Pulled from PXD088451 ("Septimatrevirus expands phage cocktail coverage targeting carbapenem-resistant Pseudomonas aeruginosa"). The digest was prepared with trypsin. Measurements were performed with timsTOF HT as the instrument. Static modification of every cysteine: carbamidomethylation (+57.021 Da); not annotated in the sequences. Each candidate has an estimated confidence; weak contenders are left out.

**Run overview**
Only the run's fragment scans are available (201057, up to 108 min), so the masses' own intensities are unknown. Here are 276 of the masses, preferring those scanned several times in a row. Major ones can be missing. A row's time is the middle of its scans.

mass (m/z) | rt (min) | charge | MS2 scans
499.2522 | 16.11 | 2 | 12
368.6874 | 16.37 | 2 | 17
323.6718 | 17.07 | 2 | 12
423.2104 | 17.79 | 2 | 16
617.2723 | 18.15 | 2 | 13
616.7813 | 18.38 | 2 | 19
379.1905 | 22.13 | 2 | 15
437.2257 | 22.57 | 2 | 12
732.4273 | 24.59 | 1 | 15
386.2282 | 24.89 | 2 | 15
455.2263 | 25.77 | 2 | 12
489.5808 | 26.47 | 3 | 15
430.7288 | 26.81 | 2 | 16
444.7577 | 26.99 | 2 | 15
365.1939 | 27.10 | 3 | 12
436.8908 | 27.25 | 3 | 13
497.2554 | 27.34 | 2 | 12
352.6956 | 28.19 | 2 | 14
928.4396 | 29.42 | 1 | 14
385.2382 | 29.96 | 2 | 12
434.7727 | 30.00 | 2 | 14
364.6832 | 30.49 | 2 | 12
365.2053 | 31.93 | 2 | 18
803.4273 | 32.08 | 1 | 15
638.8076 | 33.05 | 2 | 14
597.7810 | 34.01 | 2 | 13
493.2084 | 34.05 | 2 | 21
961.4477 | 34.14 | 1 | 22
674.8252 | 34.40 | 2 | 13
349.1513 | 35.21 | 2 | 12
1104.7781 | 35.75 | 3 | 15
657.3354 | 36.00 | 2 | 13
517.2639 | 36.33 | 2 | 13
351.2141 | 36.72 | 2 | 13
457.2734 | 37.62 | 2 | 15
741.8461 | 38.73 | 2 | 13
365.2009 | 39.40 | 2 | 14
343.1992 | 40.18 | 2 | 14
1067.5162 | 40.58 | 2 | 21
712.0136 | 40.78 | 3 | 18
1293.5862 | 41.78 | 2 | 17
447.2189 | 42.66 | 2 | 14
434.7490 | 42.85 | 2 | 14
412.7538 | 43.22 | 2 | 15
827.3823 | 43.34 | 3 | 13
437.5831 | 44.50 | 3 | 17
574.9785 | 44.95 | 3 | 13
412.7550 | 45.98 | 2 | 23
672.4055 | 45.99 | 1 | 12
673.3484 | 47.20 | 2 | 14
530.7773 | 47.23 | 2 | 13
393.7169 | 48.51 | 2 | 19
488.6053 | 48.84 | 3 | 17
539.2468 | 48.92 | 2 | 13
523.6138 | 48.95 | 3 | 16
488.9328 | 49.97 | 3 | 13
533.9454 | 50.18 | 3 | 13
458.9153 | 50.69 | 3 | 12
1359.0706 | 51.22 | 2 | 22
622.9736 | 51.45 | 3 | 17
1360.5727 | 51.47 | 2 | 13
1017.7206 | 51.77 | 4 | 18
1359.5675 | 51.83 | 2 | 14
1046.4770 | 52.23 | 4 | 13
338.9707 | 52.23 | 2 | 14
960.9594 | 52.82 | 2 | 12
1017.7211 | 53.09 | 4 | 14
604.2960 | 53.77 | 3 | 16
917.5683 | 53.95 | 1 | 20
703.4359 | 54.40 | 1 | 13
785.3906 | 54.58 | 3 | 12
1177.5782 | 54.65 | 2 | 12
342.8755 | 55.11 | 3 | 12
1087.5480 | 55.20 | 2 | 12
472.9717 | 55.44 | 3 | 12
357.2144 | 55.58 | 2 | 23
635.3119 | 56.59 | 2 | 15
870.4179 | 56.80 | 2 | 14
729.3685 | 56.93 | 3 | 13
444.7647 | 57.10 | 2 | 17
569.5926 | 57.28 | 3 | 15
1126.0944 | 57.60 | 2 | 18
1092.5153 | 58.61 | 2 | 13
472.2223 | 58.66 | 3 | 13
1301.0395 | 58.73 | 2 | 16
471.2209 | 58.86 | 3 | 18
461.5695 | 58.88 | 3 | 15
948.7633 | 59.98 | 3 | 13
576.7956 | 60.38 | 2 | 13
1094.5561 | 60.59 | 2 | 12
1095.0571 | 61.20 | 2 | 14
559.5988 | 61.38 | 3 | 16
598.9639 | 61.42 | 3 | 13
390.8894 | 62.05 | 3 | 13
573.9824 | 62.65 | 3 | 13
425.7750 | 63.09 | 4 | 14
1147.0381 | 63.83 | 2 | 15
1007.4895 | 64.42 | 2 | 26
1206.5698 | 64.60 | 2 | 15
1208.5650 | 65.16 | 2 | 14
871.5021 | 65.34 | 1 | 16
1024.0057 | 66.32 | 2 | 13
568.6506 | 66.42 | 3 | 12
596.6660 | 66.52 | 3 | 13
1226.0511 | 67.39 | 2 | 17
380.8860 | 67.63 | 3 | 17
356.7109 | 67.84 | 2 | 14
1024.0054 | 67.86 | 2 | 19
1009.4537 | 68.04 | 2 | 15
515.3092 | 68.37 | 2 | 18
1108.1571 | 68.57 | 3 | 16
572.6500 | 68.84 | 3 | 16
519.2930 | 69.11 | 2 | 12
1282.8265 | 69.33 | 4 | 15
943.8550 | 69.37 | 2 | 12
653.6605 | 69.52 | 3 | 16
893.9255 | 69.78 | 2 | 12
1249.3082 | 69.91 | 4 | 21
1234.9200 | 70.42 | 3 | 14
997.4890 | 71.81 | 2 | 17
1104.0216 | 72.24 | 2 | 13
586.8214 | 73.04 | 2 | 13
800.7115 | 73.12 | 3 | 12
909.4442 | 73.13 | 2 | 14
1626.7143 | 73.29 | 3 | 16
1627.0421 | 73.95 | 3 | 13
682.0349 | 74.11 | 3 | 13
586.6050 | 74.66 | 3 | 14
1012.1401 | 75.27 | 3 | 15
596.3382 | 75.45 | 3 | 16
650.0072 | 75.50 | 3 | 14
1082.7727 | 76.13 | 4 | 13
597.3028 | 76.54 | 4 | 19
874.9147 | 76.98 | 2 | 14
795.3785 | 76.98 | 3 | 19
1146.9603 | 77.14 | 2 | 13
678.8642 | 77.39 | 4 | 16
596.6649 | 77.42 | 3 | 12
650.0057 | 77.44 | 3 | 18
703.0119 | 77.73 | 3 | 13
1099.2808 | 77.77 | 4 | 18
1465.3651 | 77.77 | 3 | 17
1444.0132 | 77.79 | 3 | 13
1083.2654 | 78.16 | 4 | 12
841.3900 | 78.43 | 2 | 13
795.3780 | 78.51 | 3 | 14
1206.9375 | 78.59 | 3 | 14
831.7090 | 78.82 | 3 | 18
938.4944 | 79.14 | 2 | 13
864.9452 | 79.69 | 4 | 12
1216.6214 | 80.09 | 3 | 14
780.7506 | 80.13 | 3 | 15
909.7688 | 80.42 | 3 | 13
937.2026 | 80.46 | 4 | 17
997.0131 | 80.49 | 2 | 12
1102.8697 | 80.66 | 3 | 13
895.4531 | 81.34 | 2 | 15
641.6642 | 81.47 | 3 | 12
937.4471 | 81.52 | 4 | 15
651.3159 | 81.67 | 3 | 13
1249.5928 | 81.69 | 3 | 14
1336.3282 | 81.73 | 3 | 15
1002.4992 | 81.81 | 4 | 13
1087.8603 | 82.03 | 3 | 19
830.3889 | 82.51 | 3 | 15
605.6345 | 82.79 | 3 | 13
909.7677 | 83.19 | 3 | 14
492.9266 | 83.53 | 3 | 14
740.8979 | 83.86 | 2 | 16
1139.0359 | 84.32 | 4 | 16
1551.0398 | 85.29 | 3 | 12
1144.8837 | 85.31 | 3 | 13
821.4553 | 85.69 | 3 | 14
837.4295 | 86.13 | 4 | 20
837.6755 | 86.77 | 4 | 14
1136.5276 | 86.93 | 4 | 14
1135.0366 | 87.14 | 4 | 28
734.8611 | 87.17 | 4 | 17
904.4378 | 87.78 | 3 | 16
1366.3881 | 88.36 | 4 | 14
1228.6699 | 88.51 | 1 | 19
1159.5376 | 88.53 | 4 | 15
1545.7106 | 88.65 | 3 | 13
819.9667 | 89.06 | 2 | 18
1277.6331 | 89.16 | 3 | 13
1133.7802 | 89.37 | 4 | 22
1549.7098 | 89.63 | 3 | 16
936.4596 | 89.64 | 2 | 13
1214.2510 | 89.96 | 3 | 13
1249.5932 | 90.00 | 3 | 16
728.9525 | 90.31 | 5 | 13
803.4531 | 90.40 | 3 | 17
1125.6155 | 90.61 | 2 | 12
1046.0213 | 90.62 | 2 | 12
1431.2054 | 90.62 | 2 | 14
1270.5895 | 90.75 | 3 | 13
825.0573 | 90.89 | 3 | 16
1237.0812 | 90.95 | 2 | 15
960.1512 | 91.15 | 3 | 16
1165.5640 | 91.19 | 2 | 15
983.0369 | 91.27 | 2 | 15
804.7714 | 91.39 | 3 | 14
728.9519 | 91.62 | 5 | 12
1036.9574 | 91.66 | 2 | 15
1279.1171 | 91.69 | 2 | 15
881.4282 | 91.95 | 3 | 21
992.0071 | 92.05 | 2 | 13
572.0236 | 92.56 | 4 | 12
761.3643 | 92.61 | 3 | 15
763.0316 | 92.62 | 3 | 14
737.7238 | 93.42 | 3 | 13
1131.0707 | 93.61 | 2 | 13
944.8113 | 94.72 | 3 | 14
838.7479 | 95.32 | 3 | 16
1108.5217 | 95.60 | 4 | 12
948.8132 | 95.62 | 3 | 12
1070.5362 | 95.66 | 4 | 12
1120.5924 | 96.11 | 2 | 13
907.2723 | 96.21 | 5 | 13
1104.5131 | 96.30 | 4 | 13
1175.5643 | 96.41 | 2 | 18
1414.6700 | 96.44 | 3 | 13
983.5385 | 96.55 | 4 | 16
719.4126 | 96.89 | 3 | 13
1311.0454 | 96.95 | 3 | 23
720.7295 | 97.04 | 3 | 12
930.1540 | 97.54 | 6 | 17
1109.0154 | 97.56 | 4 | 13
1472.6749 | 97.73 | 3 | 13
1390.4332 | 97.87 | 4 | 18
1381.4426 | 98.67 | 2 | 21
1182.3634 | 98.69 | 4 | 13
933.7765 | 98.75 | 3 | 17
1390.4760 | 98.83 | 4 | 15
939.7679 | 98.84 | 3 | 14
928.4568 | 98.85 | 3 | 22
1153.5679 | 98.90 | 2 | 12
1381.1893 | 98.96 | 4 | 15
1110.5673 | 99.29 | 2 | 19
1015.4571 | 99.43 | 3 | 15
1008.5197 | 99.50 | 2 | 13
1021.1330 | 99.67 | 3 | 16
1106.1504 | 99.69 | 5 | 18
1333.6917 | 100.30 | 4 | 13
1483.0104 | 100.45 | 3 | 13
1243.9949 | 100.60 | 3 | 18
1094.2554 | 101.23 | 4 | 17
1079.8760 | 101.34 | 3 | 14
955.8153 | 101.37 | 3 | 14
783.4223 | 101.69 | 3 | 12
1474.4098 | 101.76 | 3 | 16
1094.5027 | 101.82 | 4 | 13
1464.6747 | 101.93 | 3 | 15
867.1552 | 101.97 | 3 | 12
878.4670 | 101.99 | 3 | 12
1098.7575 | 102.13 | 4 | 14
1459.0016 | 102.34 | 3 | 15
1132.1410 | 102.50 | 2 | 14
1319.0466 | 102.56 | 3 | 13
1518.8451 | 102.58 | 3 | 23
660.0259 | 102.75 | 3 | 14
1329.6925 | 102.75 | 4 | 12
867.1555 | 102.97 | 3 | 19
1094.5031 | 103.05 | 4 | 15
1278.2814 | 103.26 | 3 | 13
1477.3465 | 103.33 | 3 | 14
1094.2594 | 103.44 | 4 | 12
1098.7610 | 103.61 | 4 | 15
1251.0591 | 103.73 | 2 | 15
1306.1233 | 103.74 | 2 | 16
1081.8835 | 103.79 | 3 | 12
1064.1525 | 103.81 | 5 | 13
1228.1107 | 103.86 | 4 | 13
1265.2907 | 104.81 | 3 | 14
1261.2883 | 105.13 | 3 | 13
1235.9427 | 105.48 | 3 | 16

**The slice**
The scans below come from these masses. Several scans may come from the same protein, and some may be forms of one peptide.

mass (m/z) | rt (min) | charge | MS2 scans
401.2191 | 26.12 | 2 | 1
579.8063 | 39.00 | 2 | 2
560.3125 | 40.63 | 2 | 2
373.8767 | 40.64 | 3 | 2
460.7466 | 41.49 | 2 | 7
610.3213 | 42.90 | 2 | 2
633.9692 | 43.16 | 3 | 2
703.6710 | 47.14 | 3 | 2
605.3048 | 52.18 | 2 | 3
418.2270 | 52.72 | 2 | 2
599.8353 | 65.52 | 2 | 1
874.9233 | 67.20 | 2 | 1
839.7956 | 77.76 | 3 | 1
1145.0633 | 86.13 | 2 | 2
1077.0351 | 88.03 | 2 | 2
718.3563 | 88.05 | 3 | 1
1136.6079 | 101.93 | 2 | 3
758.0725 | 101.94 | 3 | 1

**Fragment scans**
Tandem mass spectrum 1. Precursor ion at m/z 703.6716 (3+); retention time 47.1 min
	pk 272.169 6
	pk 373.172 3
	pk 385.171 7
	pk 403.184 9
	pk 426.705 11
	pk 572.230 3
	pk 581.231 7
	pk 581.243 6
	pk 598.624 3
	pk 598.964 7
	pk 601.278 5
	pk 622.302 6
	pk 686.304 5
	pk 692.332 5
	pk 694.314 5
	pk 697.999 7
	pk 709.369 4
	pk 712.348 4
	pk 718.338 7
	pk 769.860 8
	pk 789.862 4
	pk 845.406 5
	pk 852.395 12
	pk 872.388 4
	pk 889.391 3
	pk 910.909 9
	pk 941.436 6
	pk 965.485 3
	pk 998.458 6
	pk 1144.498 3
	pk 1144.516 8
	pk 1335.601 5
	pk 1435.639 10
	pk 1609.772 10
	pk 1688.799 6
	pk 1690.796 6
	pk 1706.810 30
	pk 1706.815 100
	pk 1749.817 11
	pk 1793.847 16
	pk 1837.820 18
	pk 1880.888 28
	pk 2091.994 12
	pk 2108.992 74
Proposed peptide: LDSSPADSNSGLLPSSGHDPR
Reliability: 0.99
Fragment annotation:
272.169: y2
852.395: y8
426.705: y8(2+)
965.485: y9
712.348: y14(2+)
769.860: y15(2+)
1609.772: y16
1706.810: y17
1793.847: y18
598.624: y18(3+)
1880.888: y19
998.458: y20(2+)
403.184: b4
686.304: b7
1144.516: b12
1837.820: b19
1688.799: y17-H2O
845.406: y17-NH3(2+)
385.171: b4-H2O
910.909: b19-NH3(2+)
697.999: prec-NH3(3+)
2108.992: prec
572.230: internal PADSNS
581.231: internal PSSGHD
598.964: y18(3+)+i

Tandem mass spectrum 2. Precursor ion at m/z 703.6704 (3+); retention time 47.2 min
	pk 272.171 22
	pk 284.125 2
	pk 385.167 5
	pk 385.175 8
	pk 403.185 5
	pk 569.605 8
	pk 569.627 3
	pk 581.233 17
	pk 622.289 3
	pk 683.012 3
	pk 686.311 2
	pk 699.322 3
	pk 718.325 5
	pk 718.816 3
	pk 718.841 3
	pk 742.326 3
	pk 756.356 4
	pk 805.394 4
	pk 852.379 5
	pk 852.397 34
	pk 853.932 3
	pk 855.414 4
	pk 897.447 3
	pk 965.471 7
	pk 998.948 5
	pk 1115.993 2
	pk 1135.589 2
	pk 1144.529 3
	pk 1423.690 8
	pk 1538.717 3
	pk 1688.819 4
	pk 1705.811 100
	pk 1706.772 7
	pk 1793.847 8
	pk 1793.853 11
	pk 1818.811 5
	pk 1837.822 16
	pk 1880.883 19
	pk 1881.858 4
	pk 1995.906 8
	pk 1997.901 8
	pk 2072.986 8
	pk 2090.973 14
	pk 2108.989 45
Same precursor as scan 1 and at about the same time. Recurring here: scan 1's b7, b12, b19, y2, y8, y9, y18 and y19.
Proposed peptide: LDSSPADSNSGLLPSSGHDPR
Reliability: 0.99
Fragment annotation:
272.171: y2
852.397: y8
965.471: y9
1135.589: y11
1423.690: y14
1538.717: y15
805.394: y16(2+)
1793.847: y18
1880.883: y19
1995.906: y20
403.185: b4
686.311: b7
1144.529: b12
1837.822: b19
1688.819: y17-H2O
385.175: b4-H2O
2108.989: prec
284.125: internal PAD
581.233: internal PSSGHD

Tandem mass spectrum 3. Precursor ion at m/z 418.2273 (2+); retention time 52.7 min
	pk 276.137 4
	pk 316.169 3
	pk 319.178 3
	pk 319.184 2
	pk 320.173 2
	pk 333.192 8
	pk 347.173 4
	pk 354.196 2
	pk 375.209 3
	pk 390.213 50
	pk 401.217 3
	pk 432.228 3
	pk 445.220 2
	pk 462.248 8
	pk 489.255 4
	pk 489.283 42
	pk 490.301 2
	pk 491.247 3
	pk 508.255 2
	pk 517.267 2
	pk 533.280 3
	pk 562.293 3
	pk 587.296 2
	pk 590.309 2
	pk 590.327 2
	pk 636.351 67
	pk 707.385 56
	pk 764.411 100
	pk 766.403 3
Proposed peptide: AGAFVGWK
Reliability: 0.99
Fragment annotation:
333.192: y2
390.213: y3
489.283: y4
636.351: y5
707.385: y6
354.196: y6(2+)
764.411: y7
347.173: b4
316.169: y2-NH3
319.178: a4

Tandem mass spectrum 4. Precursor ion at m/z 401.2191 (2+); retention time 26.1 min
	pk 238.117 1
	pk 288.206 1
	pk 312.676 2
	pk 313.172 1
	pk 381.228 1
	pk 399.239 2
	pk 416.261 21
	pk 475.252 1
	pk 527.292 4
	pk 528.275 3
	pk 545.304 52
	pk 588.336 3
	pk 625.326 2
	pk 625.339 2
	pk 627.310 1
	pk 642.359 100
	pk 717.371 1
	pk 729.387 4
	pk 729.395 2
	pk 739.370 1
Proposed peptide: ASPEQLR with an M+1 precursor
Reliability: 0.99
Fragment annotation:
288.206: y2
416.261: y3
545.304: y4
642.359: y5
729.387: y6
399.239: y3-NH3
527.292: y4-H2O
528.275: y4-NH3
625.326: y5-NH3
312.676: y5-H2O(2+)
313.172: y5-NH3(2+)
238.117: b3-H2O

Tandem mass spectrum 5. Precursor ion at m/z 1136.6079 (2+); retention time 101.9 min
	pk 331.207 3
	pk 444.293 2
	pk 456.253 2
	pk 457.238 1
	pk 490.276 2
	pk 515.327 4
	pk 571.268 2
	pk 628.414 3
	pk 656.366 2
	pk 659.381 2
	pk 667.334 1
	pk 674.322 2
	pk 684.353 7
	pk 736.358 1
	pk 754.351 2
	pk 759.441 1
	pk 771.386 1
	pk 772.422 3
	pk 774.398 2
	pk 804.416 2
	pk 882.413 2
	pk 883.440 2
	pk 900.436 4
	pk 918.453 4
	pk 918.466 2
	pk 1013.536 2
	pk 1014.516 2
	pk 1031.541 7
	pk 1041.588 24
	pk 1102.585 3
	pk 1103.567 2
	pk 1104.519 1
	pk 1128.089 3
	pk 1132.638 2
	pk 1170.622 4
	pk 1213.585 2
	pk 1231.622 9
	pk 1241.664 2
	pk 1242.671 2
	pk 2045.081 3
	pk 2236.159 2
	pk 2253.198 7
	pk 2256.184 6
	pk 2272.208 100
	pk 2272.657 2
Proposed peptide: QVLDDISFIAEPGQMIALVGR
Reliability: 0.99
Fragment annotation:
331.207: y3
444.293: y4
515.327: y5
628.414: y6
759.441: y7
1041.588: y10
1170.622: y11
1241.664: y12
2045.081: y19
456.253: b4
571.268: b5
684.353: b6
771.386: b7
918.453: b8
1031.541: b9
1102.585: b10
1231.622: b11
667.334: b6-NH3
754.351: b7-NH3
900.436: b8-H2O
1013.536: b9-H2O
1014.516: b9-NH3
1128.089: prec-NH3(2+)
2272.208: prec
1242.671: y12+i

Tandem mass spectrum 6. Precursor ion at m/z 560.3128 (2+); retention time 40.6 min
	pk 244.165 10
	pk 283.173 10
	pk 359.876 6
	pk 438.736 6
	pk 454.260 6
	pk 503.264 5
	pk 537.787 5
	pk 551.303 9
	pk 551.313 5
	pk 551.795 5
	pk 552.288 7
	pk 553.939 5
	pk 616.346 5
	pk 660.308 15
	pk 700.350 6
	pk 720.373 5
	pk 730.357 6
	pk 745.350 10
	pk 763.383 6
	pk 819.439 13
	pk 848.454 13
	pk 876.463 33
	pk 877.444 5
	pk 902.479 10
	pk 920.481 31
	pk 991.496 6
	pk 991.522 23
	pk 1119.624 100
Proposed peptide: KATGGSFNLPK
Reliability: 0.99
Fragment annotation:
244.165: y2
819.439: y8
920.481: y9
991.522: y10
763.383: b8
876.463: b9
438.736: b9(2+)
454.260: y4-NH3
902.479: y9-H2O
283.173: b3-H2O
745.350: b8-H2O
551.303: prec-H2O(2+)
551.795: prec-NH3(2+)
1119.624: prec

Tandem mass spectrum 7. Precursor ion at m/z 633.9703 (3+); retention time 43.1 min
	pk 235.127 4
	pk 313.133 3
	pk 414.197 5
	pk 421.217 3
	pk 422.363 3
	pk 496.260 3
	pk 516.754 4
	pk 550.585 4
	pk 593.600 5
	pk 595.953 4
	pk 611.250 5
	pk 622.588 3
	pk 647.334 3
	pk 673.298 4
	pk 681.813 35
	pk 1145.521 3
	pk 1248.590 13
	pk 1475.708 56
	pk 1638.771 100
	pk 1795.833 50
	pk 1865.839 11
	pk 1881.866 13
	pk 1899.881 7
Proposed peptide: NFYINTDNRN(+0.98)GTASPSK
Reliability: 0.80
Alternative assignments: NFYINTDN(+0.98)RNGTASPSK, probability 0.10
Fragment annotation for the first candidate:
647.334: y7
516.754: y10(2+)
1248.590: y12
681.813: y13(2+)
1475.708: y14
1638.771: y15
595.953: y16(3+)
673.298: y13-NH3(2+)
1899.881: prec

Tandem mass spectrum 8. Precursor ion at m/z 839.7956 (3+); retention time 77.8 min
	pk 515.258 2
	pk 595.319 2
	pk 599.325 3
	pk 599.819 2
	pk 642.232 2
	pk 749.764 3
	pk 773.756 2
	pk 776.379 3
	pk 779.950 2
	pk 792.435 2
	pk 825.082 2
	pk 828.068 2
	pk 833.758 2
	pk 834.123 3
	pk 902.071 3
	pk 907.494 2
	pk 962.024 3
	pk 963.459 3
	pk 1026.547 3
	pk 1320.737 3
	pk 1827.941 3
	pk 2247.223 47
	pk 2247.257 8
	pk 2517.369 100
Proposed peptide: AAGAPVQVNVGKIDPGQQIIAEWR
Reliability: 0.60
Alternative assignments: something else, probability 0.40
Fragment annotation:
599.325: y10(2+)
962.024: y17(2+)
2247.223: y20
792.435: y22(3+)
595.319: b7
907.494: b10
1320.737: b14
1026.547: y8-NH3
834.123: prec-NH3(3+)
2517.369: prec

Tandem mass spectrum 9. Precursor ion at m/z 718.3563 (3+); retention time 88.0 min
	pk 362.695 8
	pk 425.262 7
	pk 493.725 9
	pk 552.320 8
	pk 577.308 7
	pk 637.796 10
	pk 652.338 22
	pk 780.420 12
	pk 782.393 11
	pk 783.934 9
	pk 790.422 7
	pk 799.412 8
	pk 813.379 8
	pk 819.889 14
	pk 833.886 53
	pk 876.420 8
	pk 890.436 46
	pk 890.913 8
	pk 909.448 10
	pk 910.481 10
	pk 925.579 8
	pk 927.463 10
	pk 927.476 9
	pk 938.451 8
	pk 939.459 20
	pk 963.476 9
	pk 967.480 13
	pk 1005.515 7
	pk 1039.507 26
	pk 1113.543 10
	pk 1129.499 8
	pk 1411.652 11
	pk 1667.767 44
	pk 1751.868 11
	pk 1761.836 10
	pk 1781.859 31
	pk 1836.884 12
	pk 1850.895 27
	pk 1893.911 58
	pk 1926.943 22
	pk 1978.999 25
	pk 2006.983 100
Proposed peptide: AGVPVQDIEMWQFHPTGIAG
Reliability: 0.99
Fragment annotation:
652.338: y7
799.412: y8
927.463: y9
1113.543: y10
963.476: y17(2+)
552.320: b6
780.420: b8
819.889: b14(2+)
1836.884: b16
1893.911: b17
2006.983: b18
1039.507: b19(2+)
909.448: y9-H2O
938.451: b17-H2O(2+)

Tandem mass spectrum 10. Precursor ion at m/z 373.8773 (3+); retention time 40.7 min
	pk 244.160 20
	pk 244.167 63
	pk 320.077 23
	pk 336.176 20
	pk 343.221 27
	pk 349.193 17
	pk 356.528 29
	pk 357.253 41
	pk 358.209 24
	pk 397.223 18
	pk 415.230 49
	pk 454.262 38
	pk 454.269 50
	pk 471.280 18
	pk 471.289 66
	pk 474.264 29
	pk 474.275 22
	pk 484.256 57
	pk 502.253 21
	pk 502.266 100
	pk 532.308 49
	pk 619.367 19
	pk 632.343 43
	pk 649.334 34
Proposed peptide: KATGGSFNLPK
Reliability: 0.99
Fragment annotation:
244.167: y2
357.253: y3
471.289: y4
358.209: b4
415.230: b5
502.266: b6
649.334: b7
454.269: y4-NH3
397.223: b5-H2O
484.256: b6-H2O

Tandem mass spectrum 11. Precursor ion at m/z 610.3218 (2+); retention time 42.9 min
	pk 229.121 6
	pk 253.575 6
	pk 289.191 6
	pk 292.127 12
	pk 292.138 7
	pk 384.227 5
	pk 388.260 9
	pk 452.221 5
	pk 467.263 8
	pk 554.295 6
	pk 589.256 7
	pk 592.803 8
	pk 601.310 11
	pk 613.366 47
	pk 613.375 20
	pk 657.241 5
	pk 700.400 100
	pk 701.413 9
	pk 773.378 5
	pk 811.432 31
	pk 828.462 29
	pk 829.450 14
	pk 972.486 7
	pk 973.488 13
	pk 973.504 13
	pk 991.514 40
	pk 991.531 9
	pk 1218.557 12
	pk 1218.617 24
Proposed peptide: DLYQSPQVAAK
Reliability: 0.99
Fragment annotation:
289.191: y3
388.260: y4
613.366: y6
700.400: y7
828.462: y8
991.514: y9
229.121: b2
811.432: y8-NH3
973.504: y9-H2O
589.256: b5-H2O
601.310: prec-H2O(2+)
467.263: internal PQVAA

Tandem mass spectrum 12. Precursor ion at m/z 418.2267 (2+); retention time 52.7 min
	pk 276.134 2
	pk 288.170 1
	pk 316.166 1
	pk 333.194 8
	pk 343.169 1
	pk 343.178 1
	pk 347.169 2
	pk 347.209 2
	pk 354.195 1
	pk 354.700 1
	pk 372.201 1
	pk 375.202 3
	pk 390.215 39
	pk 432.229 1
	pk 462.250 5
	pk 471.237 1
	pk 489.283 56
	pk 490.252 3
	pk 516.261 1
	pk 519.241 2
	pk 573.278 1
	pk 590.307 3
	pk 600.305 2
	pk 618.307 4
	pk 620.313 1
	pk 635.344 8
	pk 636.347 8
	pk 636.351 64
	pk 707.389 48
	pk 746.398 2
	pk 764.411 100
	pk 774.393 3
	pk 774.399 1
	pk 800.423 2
The same precursor as scan 3 and at about the same time. Shared peaks include scan 3's b4, y2, y3, y4, y5, y6, y6(2+) and y7.
Proposed peptide: AGAFVGWK
Reliability: 0.99
Fragment annotation:
333.194: y2
390.215: y3
489.283: y4
636.351: y5
707.389: y6
354.195: y6(2+)
764.411: y7
347.169: b4
316.166: y2-NH3
276.134: internal GAF
343.178: internal VGW
375.202: internal GAFV

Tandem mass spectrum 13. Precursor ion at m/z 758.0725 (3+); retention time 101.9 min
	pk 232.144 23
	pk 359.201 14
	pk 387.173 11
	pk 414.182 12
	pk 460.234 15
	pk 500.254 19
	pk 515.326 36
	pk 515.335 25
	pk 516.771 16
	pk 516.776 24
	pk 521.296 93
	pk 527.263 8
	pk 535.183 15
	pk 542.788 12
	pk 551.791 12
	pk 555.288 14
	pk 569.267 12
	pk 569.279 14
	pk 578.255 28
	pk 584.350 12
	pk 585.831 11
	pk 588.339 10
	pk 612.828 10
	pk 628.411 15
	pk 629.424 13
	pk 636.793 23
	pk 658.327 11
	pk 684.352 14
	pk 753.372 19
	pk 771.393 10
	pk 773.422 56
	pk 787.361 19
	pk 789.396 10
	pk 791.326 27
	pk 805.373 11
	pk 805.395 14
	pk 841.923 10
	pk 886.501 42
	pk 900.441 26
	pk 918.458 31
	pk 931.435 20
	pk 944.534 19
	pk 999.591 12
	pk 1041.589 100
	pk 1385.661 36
The same neutral mass as scan 5, in a different charge state and at about the same time. Recurring here: scan 5's b6, b7, b8, y5, y6 and y10.
Proposed peptide: QVLDDISFIAEPGQMIALVGR
Reliability: 0.90
Fragment annotation:
232.144: y2
515.326: y5
628.411: y6
944.534: y9
1041.589: y10
521.296: y10(2+)
684.352: b6
771.393: b7
918.458: b8
612.828: y12-NH3(2+)
753.372: b7-H2O
900.441: b8-H2O
414.182: internal PGQM
527.263: internal PGQMI

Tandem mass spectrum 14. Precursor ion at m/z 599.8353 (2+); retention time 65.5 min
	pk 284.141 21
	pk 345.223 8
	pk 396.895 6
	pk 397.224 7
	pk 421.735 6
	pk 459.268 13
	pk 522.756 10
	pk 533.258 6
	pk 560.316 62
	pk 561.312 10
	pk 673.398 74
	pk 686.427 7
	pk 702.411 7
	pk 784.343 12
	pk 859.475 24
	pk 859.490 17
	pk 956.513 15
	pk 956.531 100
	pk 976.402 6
Proposed peptide: LEPWITNAVR
Reliability: 0.99
Fragment annotation:
345.223: y3
459.268: y4
560.316: y5
673.398: y6
859.475: y7
956.531: y8
421.735: y7-NH3(2+)
284.141: internal PW
397.224: internal PWI

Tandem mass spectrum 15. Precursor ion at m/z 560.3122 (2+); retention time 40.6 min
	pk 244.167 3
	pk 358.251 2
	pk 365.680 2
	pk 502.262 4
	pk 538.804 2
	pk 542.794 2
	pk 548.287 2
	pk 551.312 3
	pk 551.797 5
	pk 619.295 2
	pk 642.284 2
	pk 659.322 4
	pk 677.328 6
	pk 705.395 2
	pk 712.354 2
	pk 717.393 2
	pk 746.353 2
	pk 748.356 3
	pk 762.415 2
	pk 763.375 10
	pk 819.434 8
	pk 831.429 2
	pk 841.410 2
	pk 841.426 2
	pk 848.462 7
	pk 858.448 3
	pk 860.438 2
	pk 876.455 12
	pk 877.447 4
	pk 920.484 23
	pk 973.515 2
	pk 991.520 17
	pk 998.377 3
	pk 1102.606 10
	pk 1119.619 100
Same precursor as scan 6 and at about the same time. The peaks in common include that scan's b8, b9, y2, y8, y9 and y10.
Proposed peptide: KATGGSFNLPK
Reliability: 0.99
Fragment annotation:
244.167: y2
705.395: y6
762.415: y7
819.434: y8
920.484: y9
991.520: y10
502.262: b6
763.375: b8
876.455: b9
973.515: b10
746.353: b8-NH3
858.448: b9-H2O
848.462: a9
551.312: prec-H2O(2+)
551.797: prec-NH3(2+)
1119.619: prec

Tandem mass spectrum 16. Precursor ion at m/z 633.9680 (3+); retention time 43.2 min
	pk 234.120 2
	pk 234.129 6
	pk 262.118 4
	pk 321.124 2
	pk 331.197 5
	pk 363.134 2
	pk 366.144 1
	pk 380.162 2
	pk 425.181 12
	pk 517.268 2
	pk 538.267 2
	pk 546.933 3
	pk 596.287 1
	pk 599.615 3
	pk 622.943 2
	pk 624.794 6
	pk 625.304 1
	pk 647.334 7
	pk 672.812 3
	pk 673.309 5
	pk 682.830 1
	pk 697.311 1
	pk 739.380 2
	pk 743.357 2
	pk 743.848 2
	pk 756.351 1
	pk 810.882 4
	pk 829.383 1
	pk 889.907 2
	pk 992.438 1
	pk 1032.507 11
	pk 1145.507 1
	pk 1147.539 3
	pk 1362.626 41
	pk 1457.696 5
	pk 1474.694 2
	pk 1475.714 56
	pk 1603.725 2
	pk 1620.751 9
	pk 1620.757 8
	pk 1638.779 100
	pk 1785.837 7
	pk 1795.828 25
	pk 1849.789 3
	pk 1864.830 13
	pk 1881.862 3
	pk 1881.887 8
Proposed peptide: NFYINTDNRN(+0.98)GTASPSK
Reliability: 0.85
Alternative assignments: NFYINTDN(+0.98)RNGTASPSK, probability 0.15
Fragment annotation for the first candidate:
331.197: y3
647.334: y7
1032.507: y10
1147.539: y11
624.794: y12(2+)
1362.626: y13
1475.714: y14
1638.779: y15
1785.837: y16
262.118: b2
425.181: b3
538.267: b4
672.812: y13-H2O(2+)
673.309: y13-NH3(2+)
1457.696: y14-H2O
1620.757: y15-H2O
810.882: y15-H2O(2+)
697.311: b12-H2O(2+)
234.120: a2

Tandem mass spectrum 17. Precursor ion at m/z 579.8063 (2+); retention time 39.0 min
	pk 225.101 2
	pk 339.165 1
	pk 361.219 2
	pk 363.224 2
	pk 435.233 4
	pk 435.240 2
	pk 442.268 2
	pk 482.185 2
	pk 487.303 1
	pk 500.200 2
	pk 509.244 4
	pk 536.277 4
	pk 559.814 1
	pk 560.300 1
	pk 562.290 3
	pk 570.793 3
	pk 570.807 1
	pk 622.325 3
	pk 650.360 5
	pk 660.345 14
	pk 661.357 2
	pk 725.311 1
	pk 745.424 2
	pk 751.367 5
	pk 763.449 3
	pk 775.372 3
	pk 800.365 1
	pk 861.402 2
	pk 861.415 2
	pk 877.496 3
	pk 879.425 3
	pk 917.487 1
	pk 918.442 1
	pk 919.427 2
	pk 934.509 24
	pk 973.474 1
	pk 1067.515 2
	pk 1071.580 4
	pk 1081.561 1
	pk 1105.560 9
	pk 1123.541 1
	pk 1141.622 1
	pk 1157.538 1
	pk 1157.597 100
Proposed peptide: SHGNLYQAIR
Reliability: 0.99
Fragment annotation:
487.303: y4
650.360: y5
763.449: y6
877.496: y7
934.509: y8
1071.580: y9
225.101: b2
509.244: b5
800.365: b7
917.487: y8-NH3
570.793: prec-H2O(2+)

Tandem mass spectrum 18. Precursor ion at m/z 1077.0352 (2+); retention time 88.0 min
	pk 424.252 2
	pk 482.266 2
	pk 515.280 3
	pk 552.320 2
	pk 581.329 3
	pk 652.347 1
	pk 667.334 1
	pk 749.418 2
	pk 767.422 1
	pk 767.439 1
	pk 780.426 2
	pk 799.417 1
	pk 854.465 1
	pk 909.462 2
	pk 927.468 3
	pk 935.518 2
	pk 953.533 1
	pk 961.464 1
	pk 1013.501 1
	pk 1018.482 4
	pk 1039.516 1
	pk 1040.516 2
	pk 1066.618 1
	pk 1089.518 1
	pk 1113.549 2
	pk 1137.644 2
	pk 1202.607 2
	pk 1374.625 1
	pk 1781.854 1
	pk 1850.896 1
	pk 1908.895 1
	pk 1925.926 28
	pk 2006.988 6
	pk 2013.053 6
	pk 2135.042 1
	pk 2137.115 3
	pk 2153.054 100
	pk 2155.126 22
The same neutral mass as scan 9, in a different charge state and at about the same time. Recurring here: that scan's b6, b8, b18, b19(2+), y7, y8, y9 and y10.
Proposed peptide: AGVPVQDIEMWQFHPTGIAG
Reliability: 0.99
Fragment annotation:
515.280: y6
652.347: y7
799.417: y8
927.468: y9
1113.549: y10
1925.926: y17
424.252: b5
552.320: b6
667.334: b7
780.426: b8
909.462: b9
1040.516: b10
2006.988: b18
1039.516: b19(2+)
1908.895: y17-NH3
2153.054: prec

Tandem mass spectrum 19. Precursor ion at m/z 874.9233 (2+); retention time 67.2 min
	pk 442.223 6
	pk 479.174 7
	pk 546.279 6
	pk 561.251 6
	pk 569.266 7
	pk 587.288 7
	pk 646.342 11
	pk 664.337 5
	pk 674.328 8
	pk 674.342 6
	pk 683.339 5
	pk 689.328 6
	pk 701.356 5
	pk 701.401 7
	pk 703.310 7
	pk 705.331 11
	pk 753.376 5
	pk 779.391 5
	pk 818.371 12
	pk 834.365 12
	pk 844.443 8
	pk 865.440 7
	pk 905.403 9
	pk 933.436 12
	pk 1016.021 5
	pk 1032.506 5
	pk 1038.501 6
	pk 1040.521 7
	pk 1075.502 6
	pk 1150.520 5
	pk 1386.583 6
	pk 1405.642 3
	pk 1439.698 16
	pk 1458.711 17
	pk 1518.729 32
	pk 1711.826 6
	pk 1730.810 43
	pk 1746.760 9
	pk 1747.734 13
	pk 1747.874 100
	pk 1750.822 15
Proposed peptide: MVLCGLGLSEEQADAR
Reliability: 0.90
Fragment annotation:
689.328: y6
818.371: y7
905.403: y8
1075.502: y10
1405.642: y13
703.310: y13(2+)
1518.729: y14
561.251: b5
674.342: b6
844.443: b8
646.342: a6

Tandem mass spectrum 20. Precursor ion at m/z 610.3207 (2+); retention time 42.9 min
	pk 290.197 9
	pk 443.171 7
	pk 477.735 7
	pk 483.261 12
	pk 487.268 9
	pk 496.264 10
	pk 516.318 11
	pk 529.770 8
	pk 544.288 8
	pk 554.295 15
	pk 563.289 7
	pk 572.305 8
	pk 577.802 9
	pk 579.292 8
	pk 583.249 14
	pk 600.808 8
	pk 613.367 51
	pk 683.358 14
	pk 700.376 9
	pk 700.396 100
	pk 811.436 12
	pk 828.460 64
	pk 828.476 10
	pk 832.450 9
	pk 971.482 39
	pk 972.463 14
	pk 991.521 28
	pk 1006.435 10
Same precursor as scan 11 and at about the same time. Recurring here: that scan's y6, y7, y8 and y9.
Proposed peptide: DLYQSPQVAAK
Reliability: 0.99
Fragment annotation:
516.318: y5
613.367: y6
700.396: y7
828.460: y8
991.521: y9
496.264: y9(2+)
811.436: y8-NH3
544.288: y10-NH3(2+)

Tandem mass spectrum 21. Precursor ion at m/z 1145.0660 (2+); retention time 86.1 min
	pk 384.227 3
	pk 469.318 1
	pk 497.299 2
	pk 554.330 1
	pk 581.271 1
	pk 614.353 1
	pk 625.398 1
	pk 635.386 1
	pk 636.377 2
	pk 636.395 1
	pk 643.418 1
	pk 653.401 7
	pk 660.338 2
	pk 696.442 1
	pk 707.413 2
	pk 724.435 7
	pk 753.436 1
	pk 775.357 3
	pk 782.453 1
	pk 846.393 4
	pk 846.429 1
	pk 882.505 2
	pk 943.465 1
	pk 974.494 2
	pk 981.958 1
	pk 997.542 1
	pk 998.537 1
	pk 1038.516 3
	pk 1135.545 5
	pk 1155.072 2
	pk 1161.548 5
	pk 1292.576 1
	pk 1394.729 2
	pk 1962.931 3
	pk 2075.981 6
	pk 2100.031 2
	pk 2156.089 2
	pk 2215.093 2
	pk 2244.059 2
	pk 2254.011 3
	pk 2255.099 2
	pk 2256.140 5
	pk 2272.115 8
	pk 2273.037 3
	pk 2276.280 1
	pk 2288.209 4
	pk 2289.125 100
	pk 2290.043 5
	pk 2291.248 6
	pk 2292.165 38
Proposed peptide: NVIGLGVAGTDMPAFADQLDER
Reliability: 0.99
Fragment annotation:
660.338: y5
775.357: y6
846.393: y7
1161.548: y10
1292.576: y11
1962.931: y19
981.958: y19(2+)
2075.981: y20
1038.516: y20(2+)
384.227: b4
497.299: b5
554.330: b6
653.401: b7
724.435: b8
882.505: b10
997.542: b11
635.386: b7-H2O
636.377: b7-NH3
707.413: b8-NH3
696.442: a8
2289.125: prec
998.537: b11+i

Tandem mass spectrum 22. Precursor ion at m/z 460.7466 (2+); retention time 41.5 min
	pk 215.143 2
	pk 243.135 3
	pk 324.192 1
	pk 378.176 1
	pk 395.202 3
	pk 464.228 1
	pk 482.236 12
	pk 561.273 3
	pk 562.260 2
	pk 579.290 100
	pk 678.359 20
Proposed peptide: EIVPSYGR
Reliability: 0.99
Fragment annotation:
395.202: y3
482.236: y4
579.290: y5
678.359: y6
243.135: b2
378.176: y3-NH3
464.228: y4-H2O
561.273: y5-H2O
562.260: y5-NH3
324.192: b3-H2O
215.143: a2

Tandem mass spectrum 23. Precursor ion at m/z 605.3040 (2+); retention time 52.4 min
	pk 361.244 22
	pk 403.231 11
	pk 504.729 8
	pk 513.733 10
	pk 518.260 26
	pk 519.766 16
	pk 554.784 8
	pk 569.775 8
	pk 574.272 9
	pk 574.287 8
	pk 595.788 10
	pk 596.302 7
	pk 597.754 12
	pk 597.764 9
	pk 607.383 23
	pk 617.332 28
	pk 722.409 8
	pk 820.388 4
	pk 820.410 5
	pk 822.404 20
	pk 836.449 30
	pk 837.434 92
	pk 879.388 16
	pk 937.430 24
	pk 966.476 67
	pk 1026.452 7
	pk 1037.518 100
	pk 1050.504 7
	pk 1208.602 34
Proposed peptide: unidentified

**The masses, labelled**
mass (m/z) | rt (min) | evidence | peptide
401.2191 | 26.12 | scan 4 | ASPEQLR with an M+1 precursor
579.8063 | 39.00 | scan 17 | SHGNLYQAIR
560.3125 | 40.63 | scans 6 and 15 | KATGGSFNLPK
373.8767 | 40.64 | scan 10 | KATGGSFNLPK
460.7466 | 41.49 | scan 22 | EIVPSYGR
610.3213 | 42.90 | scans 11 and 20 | DLYQSPQVAAK
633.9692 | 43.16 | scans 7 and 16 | NFYINTDNRN(+0.98)GTASPSK (site uncertain)
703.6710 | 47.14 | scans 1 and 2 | LDSSPADSNSGLLPSSGHDPR
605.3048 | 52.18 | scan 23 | unlabelled
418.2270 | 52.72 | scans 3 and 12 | AGAFVGWK
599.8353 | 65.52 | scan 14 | LEPWITNAVR
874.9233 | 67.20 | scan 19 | MVLCGLGLSEEQADAR
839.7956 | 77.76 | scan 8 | AAGAPVQVNVGKIDPGQQIIAEWR (uncertain)
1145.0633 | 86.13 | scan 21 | NVIGLGVAGTDMPAFADQLDER
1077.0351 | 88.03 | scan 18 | AGVPVQDIEMWQFHPTGIAG
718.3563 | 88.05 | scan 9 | AGVPVQDIEMWQFHPTGIAG
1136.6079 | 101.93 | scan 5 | QVLDDISFIAEPGQMIALVGR
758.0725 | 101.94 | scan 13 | QVLDDISFIAEPGQMIALVGR